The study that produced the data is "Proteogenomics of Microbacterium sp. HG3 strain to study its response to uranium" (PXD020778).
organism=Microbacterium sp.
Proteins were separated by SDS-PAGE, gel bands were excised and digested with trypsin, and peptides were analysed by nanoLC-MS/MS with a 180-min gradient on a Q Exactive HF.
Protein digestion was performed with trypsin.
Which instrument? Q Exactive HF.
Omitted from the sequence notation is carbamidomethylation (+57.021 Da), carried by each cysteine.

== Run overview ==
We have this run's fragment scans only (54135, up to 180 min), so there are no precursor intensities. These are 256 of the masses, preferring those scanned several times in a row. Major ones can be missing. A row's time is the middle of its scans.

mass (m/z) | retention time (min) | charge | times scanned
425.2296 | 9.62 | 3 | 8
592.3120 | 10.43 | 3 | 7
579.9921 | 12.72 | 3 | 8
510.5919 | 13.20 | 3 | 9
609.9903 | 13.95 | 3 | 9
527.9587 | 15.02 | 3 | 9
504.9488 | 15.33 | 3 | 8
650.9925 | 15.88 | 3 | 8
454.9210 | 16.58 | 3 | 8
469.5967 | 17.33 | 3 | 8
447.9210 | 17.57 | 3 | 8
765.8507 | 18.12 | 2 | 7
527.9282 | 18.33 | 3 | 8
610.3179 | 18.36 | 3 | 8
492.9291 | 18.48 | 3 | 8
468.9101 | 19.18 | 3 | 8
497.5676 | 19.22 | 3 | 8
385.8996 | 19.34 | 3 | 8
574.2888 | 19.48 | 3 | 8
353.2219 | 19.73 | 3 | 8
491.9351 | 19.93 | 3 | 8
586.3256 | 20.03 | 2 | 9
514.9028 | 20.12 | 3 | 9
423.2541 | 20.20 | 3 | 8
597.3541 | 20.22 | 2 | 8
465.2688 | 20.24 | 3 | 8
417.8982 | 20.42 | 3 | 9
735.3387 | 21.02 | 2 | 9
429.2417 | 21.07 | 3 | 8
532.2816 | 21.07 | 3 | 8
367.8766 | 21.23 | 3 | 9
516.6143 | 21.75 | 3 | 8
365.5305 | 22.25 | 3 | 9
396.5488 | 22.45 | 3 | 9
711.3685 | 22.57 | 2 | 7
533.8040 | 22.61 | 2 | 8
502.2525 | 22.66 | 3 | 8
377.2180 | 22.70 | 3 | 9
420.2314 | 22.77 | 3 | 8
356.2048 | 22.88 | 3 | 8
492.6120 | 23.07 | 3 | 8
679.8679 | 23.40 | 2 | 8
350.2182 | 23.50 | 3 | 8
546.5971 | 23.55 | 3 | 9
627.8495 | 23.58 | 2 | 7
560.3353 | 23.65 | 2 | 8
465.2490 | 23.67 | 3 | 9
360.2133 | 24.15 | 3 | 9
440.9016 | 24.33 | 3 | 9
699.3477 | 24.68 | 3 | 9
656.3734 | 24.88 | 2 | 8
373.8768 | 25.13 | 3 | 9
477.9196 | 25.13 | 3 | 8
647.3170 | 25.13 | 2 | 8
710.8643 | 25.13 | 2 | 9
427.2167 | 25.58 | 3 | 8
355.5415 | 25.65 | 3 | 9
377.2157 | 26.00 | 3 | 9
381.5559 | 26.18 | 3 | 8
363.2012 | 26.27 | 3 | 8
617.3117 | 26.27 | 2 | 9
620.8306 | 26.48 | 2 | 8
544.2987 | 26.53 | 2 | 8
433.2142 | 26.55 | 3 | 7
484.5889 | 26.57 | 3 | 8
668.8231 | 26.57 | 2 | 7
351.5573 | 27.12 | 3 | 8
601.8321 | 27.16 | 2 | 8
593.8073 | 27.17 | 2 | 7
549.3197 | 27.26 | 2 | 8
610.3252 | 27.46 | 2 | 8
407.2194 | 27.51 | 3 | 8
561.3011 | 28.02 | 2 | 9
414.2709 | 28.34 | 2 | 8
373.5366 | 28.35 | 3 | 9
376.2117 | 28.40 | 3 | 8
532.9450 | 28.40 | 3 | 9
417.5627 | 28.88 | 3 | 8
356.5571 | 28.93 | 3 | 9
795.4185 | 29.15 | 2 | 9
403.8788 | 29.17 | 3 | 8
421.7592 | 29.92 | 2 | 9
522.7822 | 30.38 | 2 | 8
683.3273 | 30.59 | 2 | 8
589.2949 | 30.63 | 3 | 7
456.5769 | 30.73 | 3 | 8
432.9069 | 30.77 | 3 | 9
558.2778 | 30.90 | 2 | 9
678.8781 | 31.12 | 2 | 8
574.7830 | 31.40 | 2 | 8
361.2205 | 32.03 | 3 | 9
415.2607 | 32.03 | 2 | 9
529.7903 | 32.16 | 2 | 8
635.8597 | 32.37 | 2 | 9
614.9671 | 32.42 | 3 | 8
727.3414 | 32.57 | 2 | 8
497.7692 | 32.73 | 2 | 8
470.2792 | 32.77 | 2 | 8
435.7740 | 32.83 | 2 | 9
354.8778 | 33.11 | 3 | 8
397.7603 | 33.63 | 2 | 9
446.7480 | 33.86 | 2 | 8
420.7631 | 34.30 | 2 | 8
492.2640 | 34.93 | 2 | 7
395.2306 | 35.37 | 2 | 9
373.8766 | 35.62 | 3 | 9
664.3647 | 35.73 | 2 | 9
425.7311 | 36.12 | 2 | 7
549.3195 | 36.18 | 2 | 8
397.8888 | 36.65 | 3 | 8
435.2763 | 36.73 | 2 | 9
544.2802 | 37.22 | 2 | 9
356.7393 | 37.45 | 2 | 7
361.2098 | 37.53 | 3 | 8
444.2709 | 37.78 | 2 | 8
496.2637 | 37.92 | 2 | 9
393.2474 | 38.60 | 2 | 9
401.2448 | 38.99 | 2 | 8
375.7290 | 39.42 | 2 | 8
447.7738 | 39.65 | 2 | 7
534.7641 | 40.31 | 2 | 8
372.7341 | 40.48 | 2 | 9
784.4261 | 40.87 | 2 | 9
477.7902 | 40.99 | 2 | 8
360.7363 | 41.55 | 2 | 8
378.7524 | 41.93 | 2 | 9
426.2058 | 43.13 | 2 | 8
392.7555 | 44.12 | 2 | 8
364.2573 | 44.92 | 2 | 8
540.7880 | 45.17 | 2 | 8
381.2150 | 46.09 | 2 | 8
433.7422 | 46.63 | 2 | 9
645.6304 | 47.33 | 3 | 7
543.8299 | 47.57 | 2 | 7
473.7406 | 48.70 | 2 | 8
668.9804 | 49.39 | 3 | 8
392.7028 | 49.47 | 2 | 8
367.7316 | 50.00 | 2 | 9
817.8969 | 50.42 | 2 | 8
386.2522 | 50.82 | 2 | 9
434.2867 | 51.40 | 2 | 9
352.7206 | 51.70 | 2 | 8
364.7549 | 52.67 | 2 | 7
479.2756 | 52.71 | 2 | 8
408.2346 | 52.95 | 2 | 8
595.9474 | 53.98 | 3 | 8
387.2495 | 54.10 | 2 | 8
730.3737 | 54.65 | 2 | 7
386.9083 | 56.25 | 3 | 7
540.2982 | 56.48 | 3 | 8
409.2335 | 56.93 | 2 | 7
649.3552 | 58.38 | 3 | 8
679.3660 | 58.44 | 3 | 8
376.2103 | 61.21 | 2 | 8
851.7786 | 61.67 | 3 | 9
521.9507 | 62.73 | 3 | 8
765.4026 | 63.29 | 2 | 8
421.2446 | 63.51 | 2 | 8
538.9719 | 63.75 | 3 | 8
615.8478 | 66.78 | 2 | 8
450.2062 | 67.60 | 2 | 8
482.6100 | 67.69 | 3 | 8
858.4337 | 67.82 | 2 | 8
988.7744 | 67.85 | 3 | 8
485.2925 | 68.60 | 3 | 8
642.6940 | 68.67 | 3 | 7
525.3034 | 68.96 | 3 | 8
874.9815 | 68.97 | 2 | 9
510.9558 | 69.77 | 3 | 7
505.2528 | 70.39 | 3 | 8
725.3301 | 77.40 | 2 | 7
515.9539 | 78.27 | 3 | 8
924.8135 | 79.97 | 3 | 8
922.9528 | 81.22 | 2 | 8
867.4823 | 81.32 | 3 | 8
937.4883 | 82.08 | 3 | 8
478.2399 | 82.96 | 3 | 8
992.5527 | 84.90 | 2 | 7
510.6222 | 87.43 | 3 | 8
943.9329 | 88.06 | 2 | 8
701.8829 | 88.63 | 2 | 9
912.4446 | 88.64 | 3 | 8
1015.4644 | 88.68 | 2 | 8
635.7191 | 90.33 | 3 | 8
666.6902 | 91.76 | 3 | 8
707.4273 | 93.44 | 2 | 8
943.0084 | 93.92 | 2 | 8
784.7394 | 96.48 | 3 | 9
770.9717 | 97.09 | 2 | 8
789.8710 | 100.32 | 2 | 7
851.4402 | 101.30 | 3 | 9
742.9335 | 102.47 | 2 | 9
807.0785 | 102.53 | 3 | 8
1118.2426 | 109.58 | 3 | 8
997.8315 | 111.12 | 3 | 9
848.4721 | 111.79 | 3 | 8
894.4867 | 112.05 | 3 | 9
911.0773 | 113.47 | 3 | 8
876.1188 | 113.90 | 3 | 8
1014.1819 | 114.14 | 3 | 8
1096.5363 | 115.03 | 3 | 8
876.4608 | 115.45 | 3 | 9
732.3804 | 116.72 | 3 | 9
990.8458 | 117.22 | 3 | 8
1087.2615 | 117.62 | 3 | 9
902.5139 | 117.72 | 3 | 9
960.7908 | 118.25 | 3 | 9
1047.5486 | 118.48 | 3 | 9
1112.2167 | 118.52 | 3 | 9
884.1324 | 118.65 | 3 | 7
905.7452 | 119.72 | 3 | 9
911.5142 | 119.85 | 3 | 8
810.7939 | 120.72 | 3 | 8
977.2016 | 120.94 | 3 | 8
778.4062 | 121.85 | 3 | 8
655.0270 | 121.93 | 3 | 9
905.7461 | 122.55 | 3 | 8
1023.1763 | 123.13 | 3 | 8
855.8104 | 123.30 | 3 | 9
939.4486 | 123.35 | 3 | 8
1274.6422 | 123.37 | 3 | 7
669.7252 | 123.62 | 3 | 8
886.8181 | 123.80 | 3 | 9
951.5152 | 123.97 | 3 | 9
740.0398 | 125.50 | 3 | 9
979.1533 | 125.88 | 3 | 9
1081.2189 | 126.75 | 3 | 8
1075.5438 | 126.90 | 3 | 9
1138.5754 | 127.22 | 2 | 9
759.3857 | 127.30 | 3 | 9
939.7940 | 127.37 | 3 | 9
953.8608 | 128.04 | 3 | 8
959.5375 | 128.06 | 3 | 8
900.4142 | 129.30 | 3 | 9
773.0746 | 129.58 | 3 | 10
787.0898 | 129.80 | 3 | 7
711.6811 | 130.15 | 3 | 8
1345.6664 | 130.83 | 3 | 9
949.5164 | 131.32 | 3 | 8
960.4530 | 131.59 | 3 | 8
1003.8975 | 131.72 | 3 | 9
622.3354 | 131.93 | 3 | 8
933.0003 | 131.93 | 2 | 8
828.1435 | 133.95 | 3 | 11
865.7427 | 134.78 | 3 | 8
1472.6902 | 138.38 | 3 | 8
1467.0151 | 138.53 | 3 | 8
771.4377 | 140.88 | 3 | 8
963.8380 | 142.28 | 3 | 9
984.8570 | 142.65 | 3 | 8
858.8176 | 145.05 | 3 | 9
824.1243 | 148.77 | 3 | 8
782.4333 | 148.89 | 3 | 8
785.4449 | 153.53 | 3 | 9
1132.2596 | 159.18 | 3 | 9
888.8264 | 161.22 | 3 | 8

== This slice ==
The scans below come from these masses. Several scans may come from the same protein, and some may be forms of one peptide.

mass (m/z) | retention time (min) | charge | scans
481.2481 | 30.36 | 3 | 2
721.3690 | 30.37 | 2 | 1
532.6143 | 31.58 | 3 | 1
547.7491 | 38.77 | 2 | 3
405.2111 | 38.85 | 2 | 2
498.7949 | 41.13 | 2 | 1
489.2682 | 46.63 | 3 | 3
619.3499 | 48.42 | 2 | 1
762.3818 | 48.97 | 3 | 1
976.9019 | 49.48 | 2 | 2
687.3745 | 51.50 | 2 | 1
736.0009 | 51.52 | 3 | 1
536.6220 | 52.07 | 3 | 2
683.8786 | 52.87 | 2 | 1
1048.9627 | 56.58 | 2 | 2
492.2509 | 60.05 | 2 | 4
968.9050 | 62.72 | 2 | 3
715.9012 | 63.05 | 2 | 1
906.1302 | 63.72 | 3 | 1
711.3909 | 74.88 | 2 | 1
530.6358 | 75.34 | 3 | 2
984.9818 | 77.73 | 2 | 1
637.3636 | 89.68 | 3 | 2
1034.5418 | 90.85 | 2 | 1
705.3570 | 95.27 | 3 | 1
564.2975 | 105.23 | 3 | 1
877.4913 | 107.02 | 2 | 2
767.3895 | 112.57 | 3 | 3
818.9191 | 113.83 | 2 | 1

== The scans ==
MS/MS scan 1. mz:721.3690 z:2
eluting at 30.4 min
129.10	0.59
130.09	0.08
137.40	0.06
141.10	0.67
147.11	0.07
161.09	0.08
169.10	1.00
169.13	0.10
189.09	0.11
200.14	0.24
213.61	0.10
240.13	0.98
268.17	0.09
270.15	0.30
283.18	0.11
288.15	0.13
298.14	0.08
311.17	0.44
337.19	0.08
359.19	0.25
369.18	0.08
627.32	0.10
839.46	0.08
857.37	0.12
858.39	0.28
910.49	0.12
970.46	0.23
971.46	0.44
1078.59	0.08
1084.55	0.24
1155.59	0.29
Call: STVALIDDHESVR (prob. 99%)
Source protein: Response regulator (PWF71_05645, A0AAJ6ASL8, Microbacterium maritypicum)
Fragment matches:
mz,ion
270.15,b3-H2O
359.19,b4
970.46,y8
288.15,b3
857.37,y7
189.09,b2
627.32,y5
161.09,a2

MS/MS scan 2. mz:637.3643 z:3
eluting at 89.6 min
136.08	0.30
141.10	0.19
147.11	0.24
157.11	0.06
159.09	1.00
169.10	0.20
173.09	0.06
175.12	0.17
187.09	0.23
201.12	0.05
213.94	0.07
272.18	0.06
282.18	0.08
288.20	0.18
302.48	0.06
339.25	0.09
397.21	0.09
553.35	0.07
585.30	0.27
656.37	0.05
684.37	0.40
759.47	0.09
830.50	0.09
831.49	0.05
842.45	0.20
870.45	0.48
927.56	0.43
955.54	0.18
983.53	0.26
Call: RAVEEVWLPALDTVIAK (prob. 90%)
Source protein: Adenylosuccinate lyase (purB, A0ACD4BAY7, Microbacterium maritypicum)
Fragment matches:
mz,ion
159.09,imm. W
870.45,b7
927.56,y9
684.37,b6
585.30,b5
983.53,b8
147.11,y1
842.45,a7
169.10,PA internal
141.10,PA-CO internal
955.54,precursor++
830.50,y8
759.47,y7
397.21,PALD internal
282.18,LPA internal
201.12,y2-NH3
656.37,a6

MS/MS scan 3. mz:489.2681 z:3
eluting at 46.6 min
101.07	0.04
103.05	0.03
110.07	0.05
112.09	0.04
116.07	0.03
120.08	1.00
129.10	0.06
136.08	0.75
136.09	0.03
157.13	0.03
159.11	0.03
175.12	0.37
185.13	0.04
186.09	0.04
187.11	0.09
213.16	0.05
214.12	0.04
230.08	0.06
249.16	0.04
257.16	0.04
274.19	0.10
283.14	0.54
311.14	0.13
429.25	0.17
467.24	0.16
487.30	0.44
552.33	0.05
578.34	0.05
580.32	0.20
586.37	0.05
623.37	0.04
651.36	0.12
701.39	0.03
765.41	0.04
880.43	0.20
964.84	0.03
Call: RFYLANDVNVVR (prob. 99%)
Source protein: DUF2469 domain-containing protein (DC432_12170, A0A2K2XMT1, Microbacterium testaceum)
Fragment matches:
mz,ion
120.08,imm. F
136.08,imm. Y
283.14,FY-CO internal
487.30,y4
175.12,y1
880.43,b7
580.32,b4
467.24,b3
311.14,FY internal
651.36,b5
274.19,y2
230.08,ND internal
552.33,a4
586.37,y5
765.41,b6
185.13,LA internal
257.16,y2-NH3
623.37,a5
112.09,imm. R-NH3
214.12,VN internal
186.09,AN internal
157.13,LA-CO internal

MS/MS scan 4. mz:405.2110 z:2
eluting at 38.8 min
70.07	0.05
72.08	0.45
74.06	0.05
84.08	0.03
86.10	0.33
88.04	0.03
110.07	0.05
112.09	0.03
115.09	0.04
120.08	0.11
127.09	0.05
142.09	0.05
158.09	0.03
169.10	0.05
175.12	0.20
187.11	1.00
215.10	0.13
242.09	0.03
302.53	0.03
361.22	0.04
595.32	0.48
Call: DVSFSVR (prob. 75%) or something else (prob. 25%)
Source protein: Sugar ABC transporter ATP-binding protein (rbsA, A0A4Y3QPJ7, Microbacterium testaceum), if the peptide is right
Fragment matches:
mz,ion
187.11,a2
595.32,y5
72.08,imm. V
175.12,y1
215.10,b2
120.08,imm. F
361.22,y3
158.09,y1-NH3
112.09,imm. R-NH3
88.04,a1

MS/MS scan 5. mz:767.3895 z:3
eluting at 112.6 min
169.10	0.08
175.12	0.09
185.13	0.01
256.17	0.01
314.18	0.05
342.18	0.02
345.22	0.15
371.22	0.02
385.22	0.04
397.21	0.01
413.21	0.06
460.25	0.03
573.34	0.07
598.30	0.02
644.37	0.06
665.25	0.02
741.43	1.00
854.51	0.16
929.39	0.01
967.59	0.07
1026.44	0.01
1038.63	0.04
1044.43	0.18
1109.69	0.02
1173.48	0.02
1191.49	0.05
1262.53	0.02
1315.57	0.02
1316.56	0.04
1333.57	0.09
Call: GGGGLAGQSDEDFAALLPALDAVR (prob. 99%)
Fragment matches:
mz,ion
741.43,y7
1044.43,b12
854.51,y8
345.22,y3
1333.57,b15
175.12,y1
169.10,PA internal
967.59,y9
573.34,y5
413.21,b6
644.37,y6
314.18,a5
1191.49,b13
385.22,a6
1038.63,y10
460.25,y4
1315.57,b15-H2O
1173.48,b13-H2O
1262.53,b14
598.30,b8
371.22,y7++
342.18,b5
929.39,b11
185.13,LA internal
397.21,PALD internal
256.17,AAL internal

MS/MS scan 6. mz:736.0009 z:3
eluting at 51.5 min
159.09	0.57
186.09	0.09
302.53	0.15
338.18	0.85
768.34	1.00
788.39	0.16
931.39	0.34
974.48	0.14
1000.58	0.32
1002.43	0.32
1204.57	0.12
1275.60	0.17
Call: LRESSQSWTEAYPSMDYR (prob. 90%)
Source protein: SIS domain-containing protein (MLI01_00550, A0A4Y4B3V6, Microbacterium maritypicum)
Fragment matches:
mz,ion
768.34,y6
338.18,y2
159.09,imm. W
931.39,y7
1002.43,y8
1275.60,b11
788.39,b7
974.48,b8
1204.57,b10

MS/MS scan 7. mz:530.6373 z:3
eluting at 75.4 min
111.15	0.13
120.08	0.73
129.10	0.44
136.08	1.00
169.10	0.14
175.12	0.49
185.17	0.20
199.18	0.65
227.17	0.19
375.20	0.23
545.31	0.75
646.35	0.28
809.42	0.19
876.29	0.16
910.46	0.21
Call: LLALTPATYTGIAER (prob. 99%)
Source protein: Adenylosuccinate lyase (purB, A0ACD4BAY7, Microbacterium maritypicum)
Fragment matches:
mz,ion
136.08,imm. Y
545.31,y5
199.18,a2
175.12,y1
646.35,y6
375.20,y3
910.46,y8
809.42,y7
227.17,b2
169.10,PA internal

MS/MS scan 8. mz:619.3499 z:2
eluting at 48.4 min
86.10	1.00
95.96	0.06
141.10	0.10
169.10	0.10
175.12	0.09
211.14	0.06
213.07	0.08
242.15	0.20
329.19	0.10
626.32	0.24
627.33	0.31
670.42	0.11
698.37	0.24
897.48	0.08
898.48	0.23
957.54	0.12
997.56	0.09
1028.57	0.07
Call: AGIVSLAPAEPGR (prob. 90%)
Fragment matches:
mz,ion
86.10,imm. L/I
626.32,y6
242.15,b3
141.10,AP-CO internal
169.10,AP internal
329.19,y3
175.12,y1
897.48,y9

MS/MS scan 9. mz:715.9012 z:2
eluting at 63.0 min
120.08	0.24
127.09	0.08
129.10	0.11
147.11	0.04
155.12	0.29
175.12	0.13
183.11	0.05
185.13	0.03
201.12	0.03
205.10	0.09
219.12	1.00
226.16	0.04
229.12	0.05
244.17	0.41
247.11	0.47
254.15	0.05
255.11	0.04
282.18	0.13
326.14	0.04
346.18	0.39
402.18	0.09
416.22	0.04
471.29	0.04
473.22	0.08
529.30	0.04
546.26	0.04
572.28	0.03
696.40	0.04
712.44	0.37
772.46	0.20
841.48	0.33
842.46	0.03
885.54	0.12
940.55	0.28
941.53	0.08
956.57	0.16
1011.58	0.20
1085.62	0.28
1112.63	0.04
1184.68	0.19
Call: M(+15.99)VVEAISTINIPK (prob. 99%)
Source protein: Proline/glycine betaine ABC transporter permease (PWF71_00705, A0AAJ6ANP3, Microbacterium maritypicum)
Fragment matches:
mz,ion
219.12,a2
247.11,b2
244.17,y2
346.18,b3
1085.62,y10
772.46,y7
1184.68,y11
956.57,y9
282.18,b3-CH4SO
885.54,y8
129.10,y1-H2O
183.11,b2-CH4SO
229.12,VE internal
471.29,y4
416.22,STIN internal
147.11,y1
546.26,b5
226.16,y2-H2O
185.13,AI internal
201.12,IS internal
Likely interfering peptide: FGGGTAVEPLEVVR, charge 2, m/z 715.89; its peaks: y1 175.12, b2 205.10, y6 712.44, y7 841.48, y8 940.55, y9 1011.58, y10 1112.63

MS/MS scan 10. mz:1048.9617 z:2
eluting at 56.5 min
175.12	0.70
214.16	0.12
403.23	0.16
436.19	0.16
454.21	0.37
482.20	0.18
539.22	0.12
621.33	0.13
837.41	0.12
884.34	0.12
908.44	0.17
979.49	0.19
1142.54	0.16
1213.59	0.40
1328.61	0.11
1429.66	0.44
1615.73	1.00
Call: ESAGHGETDAYAASEAFLDR (prob. 99%)
Source protein: SIS domain-containing protein (MLI01_00550, A0A4Y4B3V6, Microbacterium maritypicum)
Fragment matches:
mz,ion
1615.73,y15
175.12,y1
1429.66,y13
1213.59,y11
979.49,y9
482.20,b5
908.44,y8
1142.54,y10
403.23,y3
621.33,y5
837.41,y7
539.22,b6
884.34,b9
1328.61,y12

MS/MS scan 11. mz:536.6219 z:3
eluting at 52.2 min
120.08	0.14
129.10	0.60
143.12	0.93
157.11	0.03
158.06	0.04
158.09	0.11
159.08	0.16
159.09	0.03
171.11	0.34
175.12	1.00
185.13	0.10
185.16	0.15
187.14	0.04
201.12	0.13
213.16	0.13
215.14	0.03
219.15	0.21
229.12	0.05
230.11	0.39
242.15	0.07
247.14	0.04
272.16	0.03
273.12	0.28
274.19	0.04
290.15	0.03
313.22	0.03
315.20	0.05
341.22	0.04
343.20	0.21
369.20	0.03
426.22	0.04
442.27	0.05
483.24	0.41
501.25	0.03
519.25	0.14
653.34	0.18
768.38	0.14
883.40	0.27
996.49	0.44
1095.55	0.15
Call: AVTGALVLDDGLGGGHR (prob. 98%)
Fragment matches:
mz,ion
175.12,y1
143.12,a2
996.49,y10
483.24,y5
230.11,TGA internal
171.11,b2
883.40,y9
343.20,TGAL internal
653.34,y7
159.08,TG internal
1095.55,y11
185.16,LV-CO internal
768.38,y8
201.12,VT internal
213.16,LV internal
158.09,y1-NH3
185.13,AL internal
229.12,LD internal
341.22,GALV internal
426.22,y4
157.11,y1-H2O
369.20,y3
272.16,b3

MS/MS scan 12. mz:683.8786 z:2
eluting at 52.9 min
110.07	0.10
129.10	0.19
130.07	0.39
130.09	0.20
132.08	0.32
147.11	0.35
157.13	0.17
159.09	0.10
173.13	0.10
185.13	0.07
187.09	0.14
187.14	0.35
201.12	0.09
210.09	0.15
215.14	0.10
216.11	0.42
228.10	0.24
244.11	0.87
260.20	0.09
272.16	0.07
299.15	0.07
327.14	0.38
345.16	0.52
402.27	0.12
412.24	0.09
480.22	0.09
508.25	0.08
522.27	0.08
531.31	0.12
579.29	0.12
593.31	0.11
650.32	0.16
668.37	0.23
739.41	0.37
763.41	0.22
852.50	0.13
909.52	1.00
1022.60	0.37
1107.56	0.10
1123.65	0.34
Call: GWTIGLAHEAALK (prob. 99%)
Source protein: SIS domain-containing protein (MLI01_00550, A0A4Y4B3V6, Microbacterium maritypicum)
Fragment matches:
mz,ion
909.52,y9
244.11,b2
345.16,b3
216.11,a2
327.14,b3-H2O
1022.60,y10
739.41,y7
187.14,TI-CO internal
147.11,y1
1123.65,y11
668.37,y6
130.09,y1-NH3
129.10,y1-H2O
157.13,LA-CO internal
402.27,y4
531.31,y5
215.14,TI internal
110.07,imm. H
1107.56,b11
159.09,imm. W
260.20,y2
272.16,TIG internal
185.13,LA internal

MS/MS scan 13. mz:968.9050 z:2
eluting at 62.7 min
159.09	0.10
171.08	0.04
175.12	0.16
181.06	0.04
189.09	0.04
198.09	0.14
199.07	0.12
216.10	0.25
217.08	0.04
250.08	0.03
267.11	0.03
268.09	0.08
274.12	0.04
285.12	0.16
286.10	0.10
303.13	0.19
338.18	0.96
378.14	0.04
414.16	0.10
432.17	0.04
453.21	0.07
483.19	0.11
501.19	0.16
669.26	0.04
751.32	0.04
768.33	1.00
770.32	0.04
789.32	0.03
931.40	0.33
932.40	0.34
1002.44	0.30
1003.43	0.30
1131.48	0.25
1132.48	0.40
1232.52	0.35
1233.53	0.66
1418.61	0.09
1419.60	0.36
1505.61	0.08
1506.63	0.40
Against scan 6, this peptide measures about 269.19 Da lighter. Shared peaks include that scan's y2, y6, y7 and y8.
Call: ESSQSWTEAYPSMDYR (prob. 99%)
Source protein: SIS domain-containing protein (MLI01_00550, A0A4Y4B3V6, Microbacterium maritypicum)
Fragment matches:
mz,ion
768.33,y6
338.18,y2
1232.52,y10
932.40,y7 13C
931.40,y7
1003.43,y8 13C
1002.44,y8
1131.48,y9
216.10,SQ internal
303.13,SSQ internal
175.12,y1
501.19,b5-H2O
285.12,SSQ-H2O internal
198.09,SQ-H2O internal
199.07,b2-H2O
286.10,b3-H2O
414.16,b4-H2O
159.09,imm. W
1418.61,y11
453.21,y3
217.08,b2
751.32,y6-NH3
274.12,SW internal
432.17,b4
189.09,a2

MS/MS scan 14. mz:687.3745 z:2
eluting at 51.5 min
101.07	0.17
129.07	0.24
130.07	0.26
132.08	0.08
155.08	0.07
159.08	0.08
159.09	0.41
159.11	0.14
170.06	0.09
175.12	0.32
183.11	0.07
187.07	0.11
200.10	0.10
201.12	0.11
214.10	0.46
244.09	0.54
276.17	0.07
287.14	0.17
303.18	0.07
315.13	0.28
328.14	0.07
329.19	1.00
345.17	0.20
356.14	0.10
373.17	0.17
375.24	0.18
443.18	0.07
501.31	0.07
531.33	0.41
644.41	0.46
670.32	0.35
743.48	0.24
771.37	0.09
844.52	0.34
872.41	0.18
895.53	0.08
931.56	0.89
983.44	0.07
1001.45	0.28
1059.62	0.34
Call: GADAQSTVIGVVTR (prob. 99%)
Fragment matches:
mz,ion
931.56,y9
244.09,b3
644.41,y6
531.33,y5
1059.62,y10
844.52,y8
175.12,y1
315.13,b4
743.48,y7
129.07,b2
375.24,y3
287.14,a4
101.07,a2
201.12,TV internal
187.07,AD internal
200.10,AQ internal
159.08,AD-CO internal
183.11,TV-H2O internal
443.18,b5
276.17,y2

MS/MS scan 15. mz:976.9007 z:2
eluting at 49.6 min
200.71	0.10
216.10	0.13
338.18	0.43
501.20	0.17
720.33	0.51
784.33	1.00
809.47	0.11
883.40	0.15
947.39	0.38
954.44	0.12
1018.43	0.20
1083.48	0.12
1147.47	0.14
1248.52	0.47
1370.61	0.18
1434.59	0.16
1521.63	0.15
Relative to scan 13, this peptide measures about 15.99 Da heavier. Shared peaks include that scan's y2. Shifted by that mass: that scan's y6 to 784.33, y7 to 947.39, y8 to 1018.43, y9 to 1147.47, y10 to 1248.52.
Call: ESSQSWTEAYPSM(+15.99)DYR (prob. 99%)
Source protein: SIS domain-containing protein (MLI01_00550, A0A4Y4B3V6, Microbacterium maritypicum)
Fragment matches:
mz,ion
784.33,y6
720.33,y6-CH4SO
1248.52,y10
338.18,y2
947.39,y7
1018.43,y8
501.20,b5-H2O
1434.59,y11
1521.63,y12
1147.47,y9
216.10,SQ internal
1083.48,y9-CH4SO

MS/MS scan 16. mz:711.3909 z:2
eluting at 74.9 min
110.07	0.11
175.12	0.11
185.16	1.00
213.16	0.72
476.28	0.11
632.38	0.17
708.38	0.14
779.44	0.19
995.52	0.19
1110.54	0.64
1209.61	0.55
Call: LVVDSEFGVSLTR (prob. 90%)
Source protein: tRNA lysidine(34) synthetase TilS (tilS, A0ACD4B7V4, Microbacterium maritypicum)
Fragment matches:
mz,ion
185.16,a2
213.16,b2
1110.54,y10
1209.61,y11
779.44,y7
995.52,y9
632.38,y6
476.28,y4
175.12,y1

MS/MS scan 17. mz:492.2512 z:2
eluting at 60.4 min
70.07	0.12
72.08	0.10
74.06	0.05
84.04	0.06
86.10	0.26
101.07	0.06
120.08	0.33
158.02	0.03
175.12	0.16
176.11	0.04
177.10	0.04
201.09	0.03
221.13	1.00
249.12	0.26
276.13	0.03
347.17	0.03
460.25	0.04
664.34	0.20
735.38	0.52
Call: TFAGFLGDR (prob. 99%)
Fragment matches:
mz,ion
221.13,a2
735.38,y7
120.08,imm. F
249.12,b2
86.10,imm. L/I
664.34,y6
175.12,y1
74.06,a1
460.25,y4
347.17,y3
276.13,FAG internal

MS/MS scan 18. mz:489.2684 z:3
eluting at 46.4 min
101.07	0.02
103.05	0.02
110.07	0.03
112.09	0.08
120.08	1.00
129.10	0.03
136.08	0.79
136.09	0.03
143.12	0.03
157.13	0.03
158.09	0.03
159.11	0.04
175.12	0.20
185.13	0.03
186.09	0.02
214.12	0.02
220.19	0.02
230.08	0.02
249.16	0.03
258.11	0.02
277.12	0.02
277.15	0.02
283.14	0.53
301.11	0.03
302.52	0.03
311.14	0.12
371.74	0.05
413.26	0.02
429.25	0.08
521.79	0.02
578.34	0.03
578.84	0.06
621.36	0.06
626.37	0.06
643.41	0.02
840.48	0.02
Call: FYLANDVNVVRR (prob. 99%)
Source protein: DUF2469 domain-containing protein (DC432_12170, A0A2K2XMT1, Microbacterium testaceum)
Fragment matches:
mz,ion
120.08,imm. F
136.08,imm. Y
283.14,a2
175.12,y1
311.14,b2
112.09,imm. R-NH3
429.25,y7++
626.37,y5-NH3
371.74,y6++
185.13,LA internal
578.34,y10++
301.11,AND internal
157.13,LA-CO internal
249.16,YL-CO internal
158.09,y1-NH3
521.79,y9++
643.41,y5
413.26,y3-NH3
214.12,VN internal
277.15,YL internal
230.08,ND internal
186.09,AN internal
840.48,y7-NH3

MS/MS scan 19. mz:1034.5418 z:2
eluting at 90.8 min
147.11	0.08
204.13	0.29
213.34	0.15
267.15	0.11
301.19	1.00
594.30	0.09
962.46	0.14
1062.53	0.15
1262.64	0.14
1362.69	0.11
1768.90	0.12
Call: FFADLIVAQSDDAFKVPGK (prob. 90%)
Source protein: 5-carboxymethyl-2-hydroxymuconate semialdehyde dehydrogenase (hpaE, A0AAJ6ASF2, Microbacterium maritypicum)
Fragment matches:
mz,ion
301.19,y3
204.13,y2
1262.64,y12
267.15,a2
594.30,b5
147.11,y1

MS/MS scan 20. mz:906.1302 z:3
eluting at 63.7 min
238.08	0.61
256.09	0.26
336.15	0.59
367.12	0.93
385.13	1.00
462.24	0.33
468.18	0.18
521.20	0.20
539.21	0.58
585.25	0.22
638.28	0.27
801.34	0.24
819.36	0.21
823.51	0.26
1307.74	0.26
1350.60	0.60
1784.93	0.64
Call: N(-17.03)GTEVTAYIPGEGHNLQEHSLVLVR (prob. 40%) or something else (prob. 60%)
Source protein: Small ribosomal subunit protein uS12 (rpsL, A0A147F007, Microbacterium testaceum), if the peptide is right
Fragment matches:
mz,ion
385.13,b4
367.12,b4-H2O
1784.93,y16
238.08,b3-H2O
336.15,TAY internal
638.28,b7-H2O
256.09,b3
1307.74,y11
823.51,y7
801.34,b8-H2O
585.25,b6
819.36,b8

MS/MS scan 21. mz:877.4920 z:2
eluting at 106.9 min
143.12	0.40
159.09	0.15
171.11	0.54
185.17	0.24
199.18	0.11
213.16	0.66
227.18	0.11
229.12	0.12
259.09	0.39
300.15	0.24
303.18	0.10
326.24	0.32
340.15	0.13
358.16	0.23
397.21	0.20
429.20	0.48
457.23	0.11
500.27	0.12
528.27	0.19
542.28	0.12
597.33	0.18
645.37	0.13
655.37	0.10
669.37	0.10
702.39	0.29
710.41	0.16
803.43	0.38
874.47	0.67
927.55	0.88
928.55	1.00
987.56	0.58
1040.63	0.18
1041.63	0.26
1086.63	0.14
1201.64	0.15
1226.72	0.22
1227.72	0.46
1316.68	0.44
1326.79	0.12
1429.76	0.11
Relative to scan 2, this peptide measures about 156.10 Da lighter. Recurring here: that scan's y9. Shifted by that mass: scan 2's b5 to 429.20 (b4 here), b6 to 528.27 (b5 here).
Call: AVEEVWLPALDTVIAK (prob. 90%)
Source protein: Adenylosuccinate lyase (purB, A0ACD4BAY7, Microbacterium maritypicum)
Fragment matches:
mz,ion
928.55,y9 13C
927.55,y9
171.11,b2
429.20,b4
143.12,a2
300.15,b3
358.16,VEE internal
1226.72,y11
528.27,b5
1040.63,y10
159.09,imm. W
340.15,VEE-H2O internal
500.27,a5
457.23,VEEV internal
Likely interfering peptide: VLLIDDVLATGGTLAAGR, charge 2, m/z 878.00; its peaks: b2 213.16, y3 303.18, b3 326.24, y7 645.37, y8 702.39, y9 803.43, y10 874.47, y11 987.56, y12 1086.63, y14 1316.68, y15 1429.76

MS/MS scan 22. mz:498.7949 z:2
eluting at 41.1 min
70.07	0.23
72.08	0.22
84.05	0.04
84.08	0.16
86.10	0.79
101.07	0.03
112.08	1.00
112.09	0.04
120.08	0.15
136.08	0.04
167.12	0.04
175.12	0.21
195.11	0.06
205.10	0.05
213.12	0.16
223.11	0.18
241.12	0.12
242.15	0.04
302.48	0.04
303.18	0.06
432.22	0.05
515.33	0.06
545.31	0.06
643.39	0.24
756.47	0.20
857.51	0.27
Call: (+42.01)-PTIQQLVR (prob. 99%)
Source protein: Small ribosomal subunit protein uS12 (rpsL, A0A147F007, Microbacterium testaceum)
Fragment matches:
mz,ion
112.08,a1
86.10,imm. L/I
857.51,y7
643.39,y5
70.07,imm. P
72.08,imm. V
175.12,y1
756.47,y6
223.11,b2-H2O
213.12,a2
241.12,b2
515.33,y4
242.15,IQ internal
84.05,imm. Q-NH3
112.09,imm. R-NH3
101.07,imm. Q

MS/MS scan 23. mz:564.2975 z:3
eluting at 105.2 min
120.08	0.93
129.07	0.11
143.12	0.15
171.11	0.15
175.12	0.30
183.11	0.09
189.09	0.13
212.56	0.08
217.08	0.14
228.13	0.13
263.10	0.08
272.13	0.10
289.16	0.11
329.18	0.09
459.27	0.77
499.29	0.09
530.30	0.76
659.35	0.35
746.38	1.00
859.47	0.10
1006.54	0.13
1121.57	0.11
Call: GAVTGLADFLSEAGLNR (prob. 99%)
Source protein: Adenylosuccinate lyase (purB, A0ACD4BAY7, Microbacterium maritypicum)
Fragment matches:
mz,ion
746.38,y7
120.08,imm. F
459.27,y4
530.30,y5
659.35,y6
175.12,y1
143.12,AV-CO internal
171.11,AV internal
217.08,SE internal
228.13,b3
189.09,SE-CO internal
1006.54,y9
1121.57,y10
129.07,b2
289.16,y2
859.47,y8
272.13,y2-NH3
499.29,b6
329.18,b4
263.10,DF internal

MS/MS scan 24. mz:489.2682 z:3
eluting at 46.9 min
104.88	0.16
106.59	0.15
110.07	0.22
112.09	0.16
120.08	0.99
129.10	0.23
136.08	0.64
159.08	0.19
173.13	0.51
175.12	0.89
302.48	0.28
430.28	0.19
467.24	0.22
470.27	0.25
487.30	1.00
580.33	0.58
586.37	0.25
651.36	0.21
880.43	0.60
The same precursor as scan 3 and at about the same time. The peaks in common include that scan's b3, b4, b5, b7, y1, y4 and y5.
Call: RFYLANDVNVVR (prob. 99%)
Source protein: DUF2469 domain-containing protein (DC432_12170, A0A2K2XMT1, Microbacterium testaceum)
Fragment matches:
mz,ion
487.30,y4
120.08,imm. F
175.12,y1
136.08,imm. Y
880.43,b7
580.33,b4
470.27,y4-NH3
586.37,y5
467.24,b3
651.36,b5
112.09,imm. R-NH3

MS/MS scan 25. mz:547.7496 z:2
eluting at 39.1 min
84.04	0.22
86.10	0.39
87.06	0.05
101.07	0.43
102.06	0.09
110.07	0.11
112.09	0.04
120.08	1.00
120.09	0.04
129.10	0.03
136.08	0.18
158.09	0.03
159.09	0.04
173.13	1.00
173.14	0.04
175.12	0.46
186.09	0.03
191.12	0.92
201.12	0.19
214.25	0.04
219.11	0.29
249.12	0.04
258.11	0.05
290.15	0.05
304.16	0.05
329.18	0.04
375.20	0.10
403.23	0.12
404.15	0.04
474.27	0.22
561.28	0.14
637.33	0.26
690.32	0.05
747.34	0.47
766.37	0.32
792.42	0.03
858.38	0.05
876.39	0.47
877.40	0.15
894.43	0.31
Call: AFEGEWAER (prob. 99%)
Fragment matches:
mz,ion
120.08,imm. F
191.12,a2
876.39,y7
747.34,y6
175.12,y1
219.11,b2
84.04,imm. E-H2O
561.28,y4
375.20,y3
102.06,imm. E
858.38,y7-H2O
304.16,y2
690.32,y5
159.09,imm. W
112.09,imm. R-NH3
158.09,y1-NH3
Likely interfering peptide: SLQEYALDR, charge 2, m/z 547.78; its peaks: b2 201.12, y2 290.15, b3 329.18, y3 403.23, y4 474.27, y5 637.33, y6 766.37, y7 894.43

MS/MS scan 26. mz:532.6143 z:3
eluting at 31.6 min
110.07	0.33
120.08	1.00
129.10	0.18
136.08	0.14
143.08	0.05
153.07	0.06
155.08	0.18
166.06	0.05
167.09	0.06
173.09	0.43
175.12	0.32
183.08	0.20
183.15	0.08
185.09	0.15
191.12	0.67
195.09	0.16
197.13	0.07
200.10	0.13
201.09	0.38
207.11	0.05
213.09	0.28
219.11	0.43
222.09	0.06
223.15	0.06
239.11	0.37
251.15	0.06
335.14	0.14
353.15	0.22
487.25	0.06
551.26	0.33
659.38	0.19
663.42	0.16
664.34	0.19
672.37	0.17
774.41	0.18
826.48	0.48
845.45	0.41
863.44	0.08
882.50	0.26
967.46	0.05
Call: EASTIPDPIGKGPGEK (prob. 90%)
Source protein: DUF1844 domain-containing protein (MLI01_11500, A0A4Y4B391, Microbacterium maritypicum)
Fragment matches:
mz,ion
173.09,a2
201.09,b2
882.50,y9
183.08,b2-H2O
129.10,y1-H2O
672.37,y7
487.25,y5
167.09,y3++

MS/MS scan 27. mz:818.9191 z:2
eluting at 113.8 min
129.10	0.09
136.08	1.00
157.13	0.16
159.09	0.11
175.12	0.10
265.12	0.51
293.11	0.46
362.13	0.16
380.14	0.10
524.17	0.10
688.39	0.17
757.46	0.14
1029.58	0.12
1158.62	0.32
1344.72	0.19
Call: YESVEELVALIEDK (prob. 90%)
Fragment matches:
mz,ion
136.08,imm. Y
265.12,a2
293.11,b2
1158.62,y10
1344.72,y12
688.39,y6
362.13,b3-H2O
1029.58,y9
380.14,b3
129.10,y1-H2O

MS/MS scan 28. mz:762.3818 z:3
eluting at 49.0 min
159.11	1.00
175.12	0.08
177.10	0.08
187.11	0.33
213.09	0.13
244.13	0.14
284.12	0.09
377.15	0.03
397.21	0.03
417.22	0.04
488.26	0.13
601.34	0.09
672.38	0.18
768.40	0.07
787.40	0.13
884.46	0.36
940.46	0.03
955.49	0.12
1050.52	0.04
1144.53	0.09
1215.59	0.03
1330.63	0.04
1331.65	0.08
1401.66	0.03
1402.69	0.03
Call: SVGFGDTRPVAAGDAPDALAQNR (prob. 99%)
Fragment matches:
mz,ion
159.11,a2
884.46,y8
187.11,b2
672.38,y6
244.13,b3
787.40,y7
488.26,y4
213.09,PD internal
955.49,y9
601.34,y5
284.12,DAP internal
175.12,y1
1330.63,b14
417.22,y3
1401.66,b15
377.15,GFGD internal
1215.59,b13
397.21,PDAL internal

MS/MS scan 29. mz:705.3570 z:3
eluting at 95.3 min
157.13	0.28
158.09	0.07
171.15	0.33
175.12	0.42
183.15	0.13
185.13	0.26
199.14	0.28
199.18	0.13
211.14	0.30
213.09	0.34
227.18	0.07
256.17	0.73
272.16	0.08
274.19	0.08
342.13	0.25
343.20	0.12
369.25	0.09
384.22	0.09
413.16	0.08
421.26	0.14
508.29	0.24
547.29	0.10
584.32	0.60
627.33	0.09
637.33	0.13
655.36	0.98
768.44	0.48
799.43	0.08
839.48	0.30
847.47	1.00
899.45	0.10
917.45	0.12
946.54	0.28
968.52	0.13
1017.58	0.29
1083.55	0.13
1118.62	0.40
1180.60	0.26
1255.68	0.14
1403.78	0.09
Call: unassigned
Some peaks fit a peptide that may have been co-isolated: AAILASLAFHTAVPLEAVYR, charge 3, m/z 705.06; its peaks: y1 175.12, b3 256.17, b4 369.25, y4 508.29, y5 637.33, y7 847.47, y8 946.54, y9 1017.58, y10 1118.62, y11 1255.68

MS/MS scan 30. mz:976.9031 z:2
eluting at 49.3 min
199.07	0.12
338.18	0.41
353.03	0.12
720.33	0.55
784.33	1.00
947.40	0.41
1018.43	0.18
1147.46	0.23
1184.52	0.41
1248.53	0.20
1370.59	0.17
The same precursor as scan 15 and at about the same time. The peaks in common include that scan's y2, y6, y7, y8, y9 and y10.
Call: ESSQSWTEAYPSM(+15.99)DYR (prob. 90%)
Source protein: SIS domain-containing protein (MLI01_00550, A0A4Y4B3V6, Microbacterium maritypicum)
Fragment matches:
mz,ion
784.33,y6
720.33,y6-CH4SO
1184.52,y10-CH4SO
338.18,y2
947.40,y7
1147.46,y9
1248.53,y10
1018.43,y8
199.07,b2-H2O

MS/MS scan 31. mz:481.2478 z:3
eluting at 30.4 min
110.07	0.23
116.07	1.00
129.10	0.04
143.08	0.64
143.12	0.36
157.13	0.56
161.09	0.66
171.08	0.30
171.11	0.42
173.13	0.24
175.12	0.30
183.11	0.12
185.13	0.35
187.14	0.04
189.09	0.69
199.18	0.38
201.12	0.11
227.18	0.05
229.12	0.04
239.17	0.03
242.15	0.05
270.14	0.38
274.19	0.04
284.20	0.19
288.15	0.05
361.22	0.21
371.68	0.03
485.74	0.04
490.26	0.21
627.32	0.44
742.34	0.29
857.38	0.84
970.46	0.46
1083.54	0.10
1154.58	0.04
The same neutral mass as scan 1, in a different charge state and at about the same time. Shared peaks include that scan's b2, b3, y5, y7 and y8.
Call: STVALIDDHESVR (prob. 99%)
Source protein: Response regulator (PWF71_05645, A0AAJ6ASL8, Microbacterium maritypicum)
Fragment matches:
mz,ion
857.38,y7
189.09,b2
161.09,a2
157.13,AL-CO internal
970.46,y8
627.32,y5
171.11,VA internal
270.14,b3-H2O
199.18,LI-CO internal
143.12,VA-CO internal
185.13,AL internal
171.08,b2-H2O
175.12,y1
742.34,y6
173.13,TV-CO internal
110.07,imm. H
490.26,y4
361.22,y3
284.20,VAL internal
183.11,TV-H2O internal
201.12,TV internal
1083.54,y9
288.15,b3
227.18,LI internal
485.74,y8++
274.19,y2
229.12,ID internal
1154.58,y10
371.68,y6++

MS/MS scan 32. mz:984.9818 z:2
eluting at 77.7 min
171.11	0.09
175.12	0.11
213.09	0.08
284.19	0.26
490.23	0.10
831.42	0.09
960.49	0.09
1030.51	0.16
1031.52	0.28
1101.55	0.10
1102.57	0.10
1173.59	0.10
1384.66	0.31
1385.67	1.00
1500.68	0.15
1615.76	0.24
Call: LGLADDPDAAAQIDLDEAR (prob. 45%) or LGLADDPDAAAQLDLDEAR (prob. 45%)
The sequence fits with Ile and with Leu.
Source protein: DUF1844 domain-containing protein (MLI01_11500, A0A4Y4B391, Microbacterium maritypicum)
Fragment matches under the best match:
mz,ion
1384.66,y13
284.19,b3
1030.51,y9
175.12,y1
490.23,y4
1101.55,y10
171.11,b2
831.42,y7

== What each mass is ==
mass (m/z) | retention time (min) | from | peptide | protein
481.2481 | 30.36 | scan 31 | STVALIDDHESVR | Response regulator (A0AAJ6ASL8)
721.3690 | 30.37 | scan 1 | STVALIDDHESVR | Response regulator (A0AAJ6ASL8)
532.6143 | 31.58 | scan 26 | EASTIPDPIGKGPGEK | DUF1844 domain-containing protein (A0A4Y4B391)
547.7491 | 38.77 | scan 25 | AFEGEWAER | -
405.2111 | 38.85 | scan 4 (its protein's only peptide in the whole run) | DVSFSVR (uncertain) | rbsA, if the peptide is right (rests on one peptide)
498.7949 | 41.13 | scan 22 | (+42.01)-PTIQQLVR | rpsL
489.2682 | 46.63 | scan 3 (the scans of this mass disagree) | RFYLANDVNVVR | DUF2469 domain-containing protein (A0A2K2XMT1)
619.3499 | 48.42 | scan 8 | AGIVSLAPAEPGR | -
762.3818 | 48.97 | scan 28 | SVGFGDTRPVAAGDAPDALAQNR | -
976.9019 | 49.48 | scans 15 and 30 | ESSQSWTEAYPSM(+15.99)DYR | SIS domain-containing protein (A0A4Y4B3V6)
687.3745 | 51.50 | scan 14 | GADAQSTVIGVVTR | -
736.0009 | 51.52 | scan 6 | LRESSQSWTEAYPSMDYR | SIS domain-containing protein (A0A4Y4B3V6)
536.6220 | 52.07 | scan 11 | AVTGALVLDDGLGGGHR | -
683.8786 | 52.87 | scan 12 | GWTIGLAHEAALK | SIS domain-containing protein (A0A4Y4B3V6)
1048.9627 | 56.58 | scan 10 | ESAGHGETDAYAASEAFLDR | SIS domain-containing protein (A0A4Y4B3V6)
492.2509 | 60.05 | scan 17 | TFAGFLGDR | -
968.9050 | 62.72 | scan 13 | ESSQSWTEAYPSMDYR | SIS domain-containing protein (A0A4Y4B3V6)
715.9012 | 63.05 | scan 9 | M(+15.99)VVEAISTINIPK | Proline/glycine betaine ABC transporter permease (A0AAJ6ANP3)
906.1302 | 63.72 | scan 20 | N(-17.03)GTEVTAYIPGEGHNLQEHSLVLVR (only a guess) | rpsL, if the peptide is right
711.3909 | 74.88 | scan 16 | LVVDSEFGVSLTR | tilS
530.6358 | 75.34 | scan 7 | LLALTPATYTGIAER | purB
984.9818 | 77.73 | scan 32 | LGLADDPDAAAQIDLDEAR (I or L uncertain) | DUF1844 domain-containing protein (A0A4Y4B391)
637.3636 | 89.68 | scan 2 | RAVEEVWLPALDTVIAK | purB
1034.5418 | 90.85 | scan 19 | FFADLIVAQSDDAFKVPGK | hpaE
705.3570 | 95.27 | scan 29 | unknown | -
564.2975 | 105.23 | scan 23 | GAVTGLADFLSEAGLNR | purB
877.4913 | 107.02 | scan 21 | AVEEVWLPALDTVIAK | purB
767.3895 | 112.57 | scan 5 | GGGGLAGQSDEDFAALLPALDAVR | -
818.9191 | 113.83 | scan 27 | YESVEELVALIEDK | -

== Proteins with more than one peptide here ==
- Scans 2, 7, 21 and 23: 4 peptides of Adenylosuccinate lyase (purB, A0ACD4BAY7, Microbacterium maritypicum). These scans cover residues 21-37, 138-154 and 443-457 of its 460 residues.
- Scans 3, 18 and 24: 2 peptides of DUF2469 domain-containing protein (DC432_12170, A0A2K2XMT1, Microbacterium testaceum). These scans cover residues 37-49 of its 107 residues.
- Scans 6, 10, 12, 13, 15 and 30: 4 peptides of SIS domain-containing protein (MLI01_00550, A0A4Y4B3V6, Microbacterium maritypicum). These scans cover residues 61-80 and 191-221 of its 298 residues.
- Scans 26 and 32: 2 peptides of DUF1844 domain-containing protein (MLI01_11500, A0A4Y4B391, Microbacterium maritypicum). These scans cover residues 236-254 and 292-307 of its 313 residues.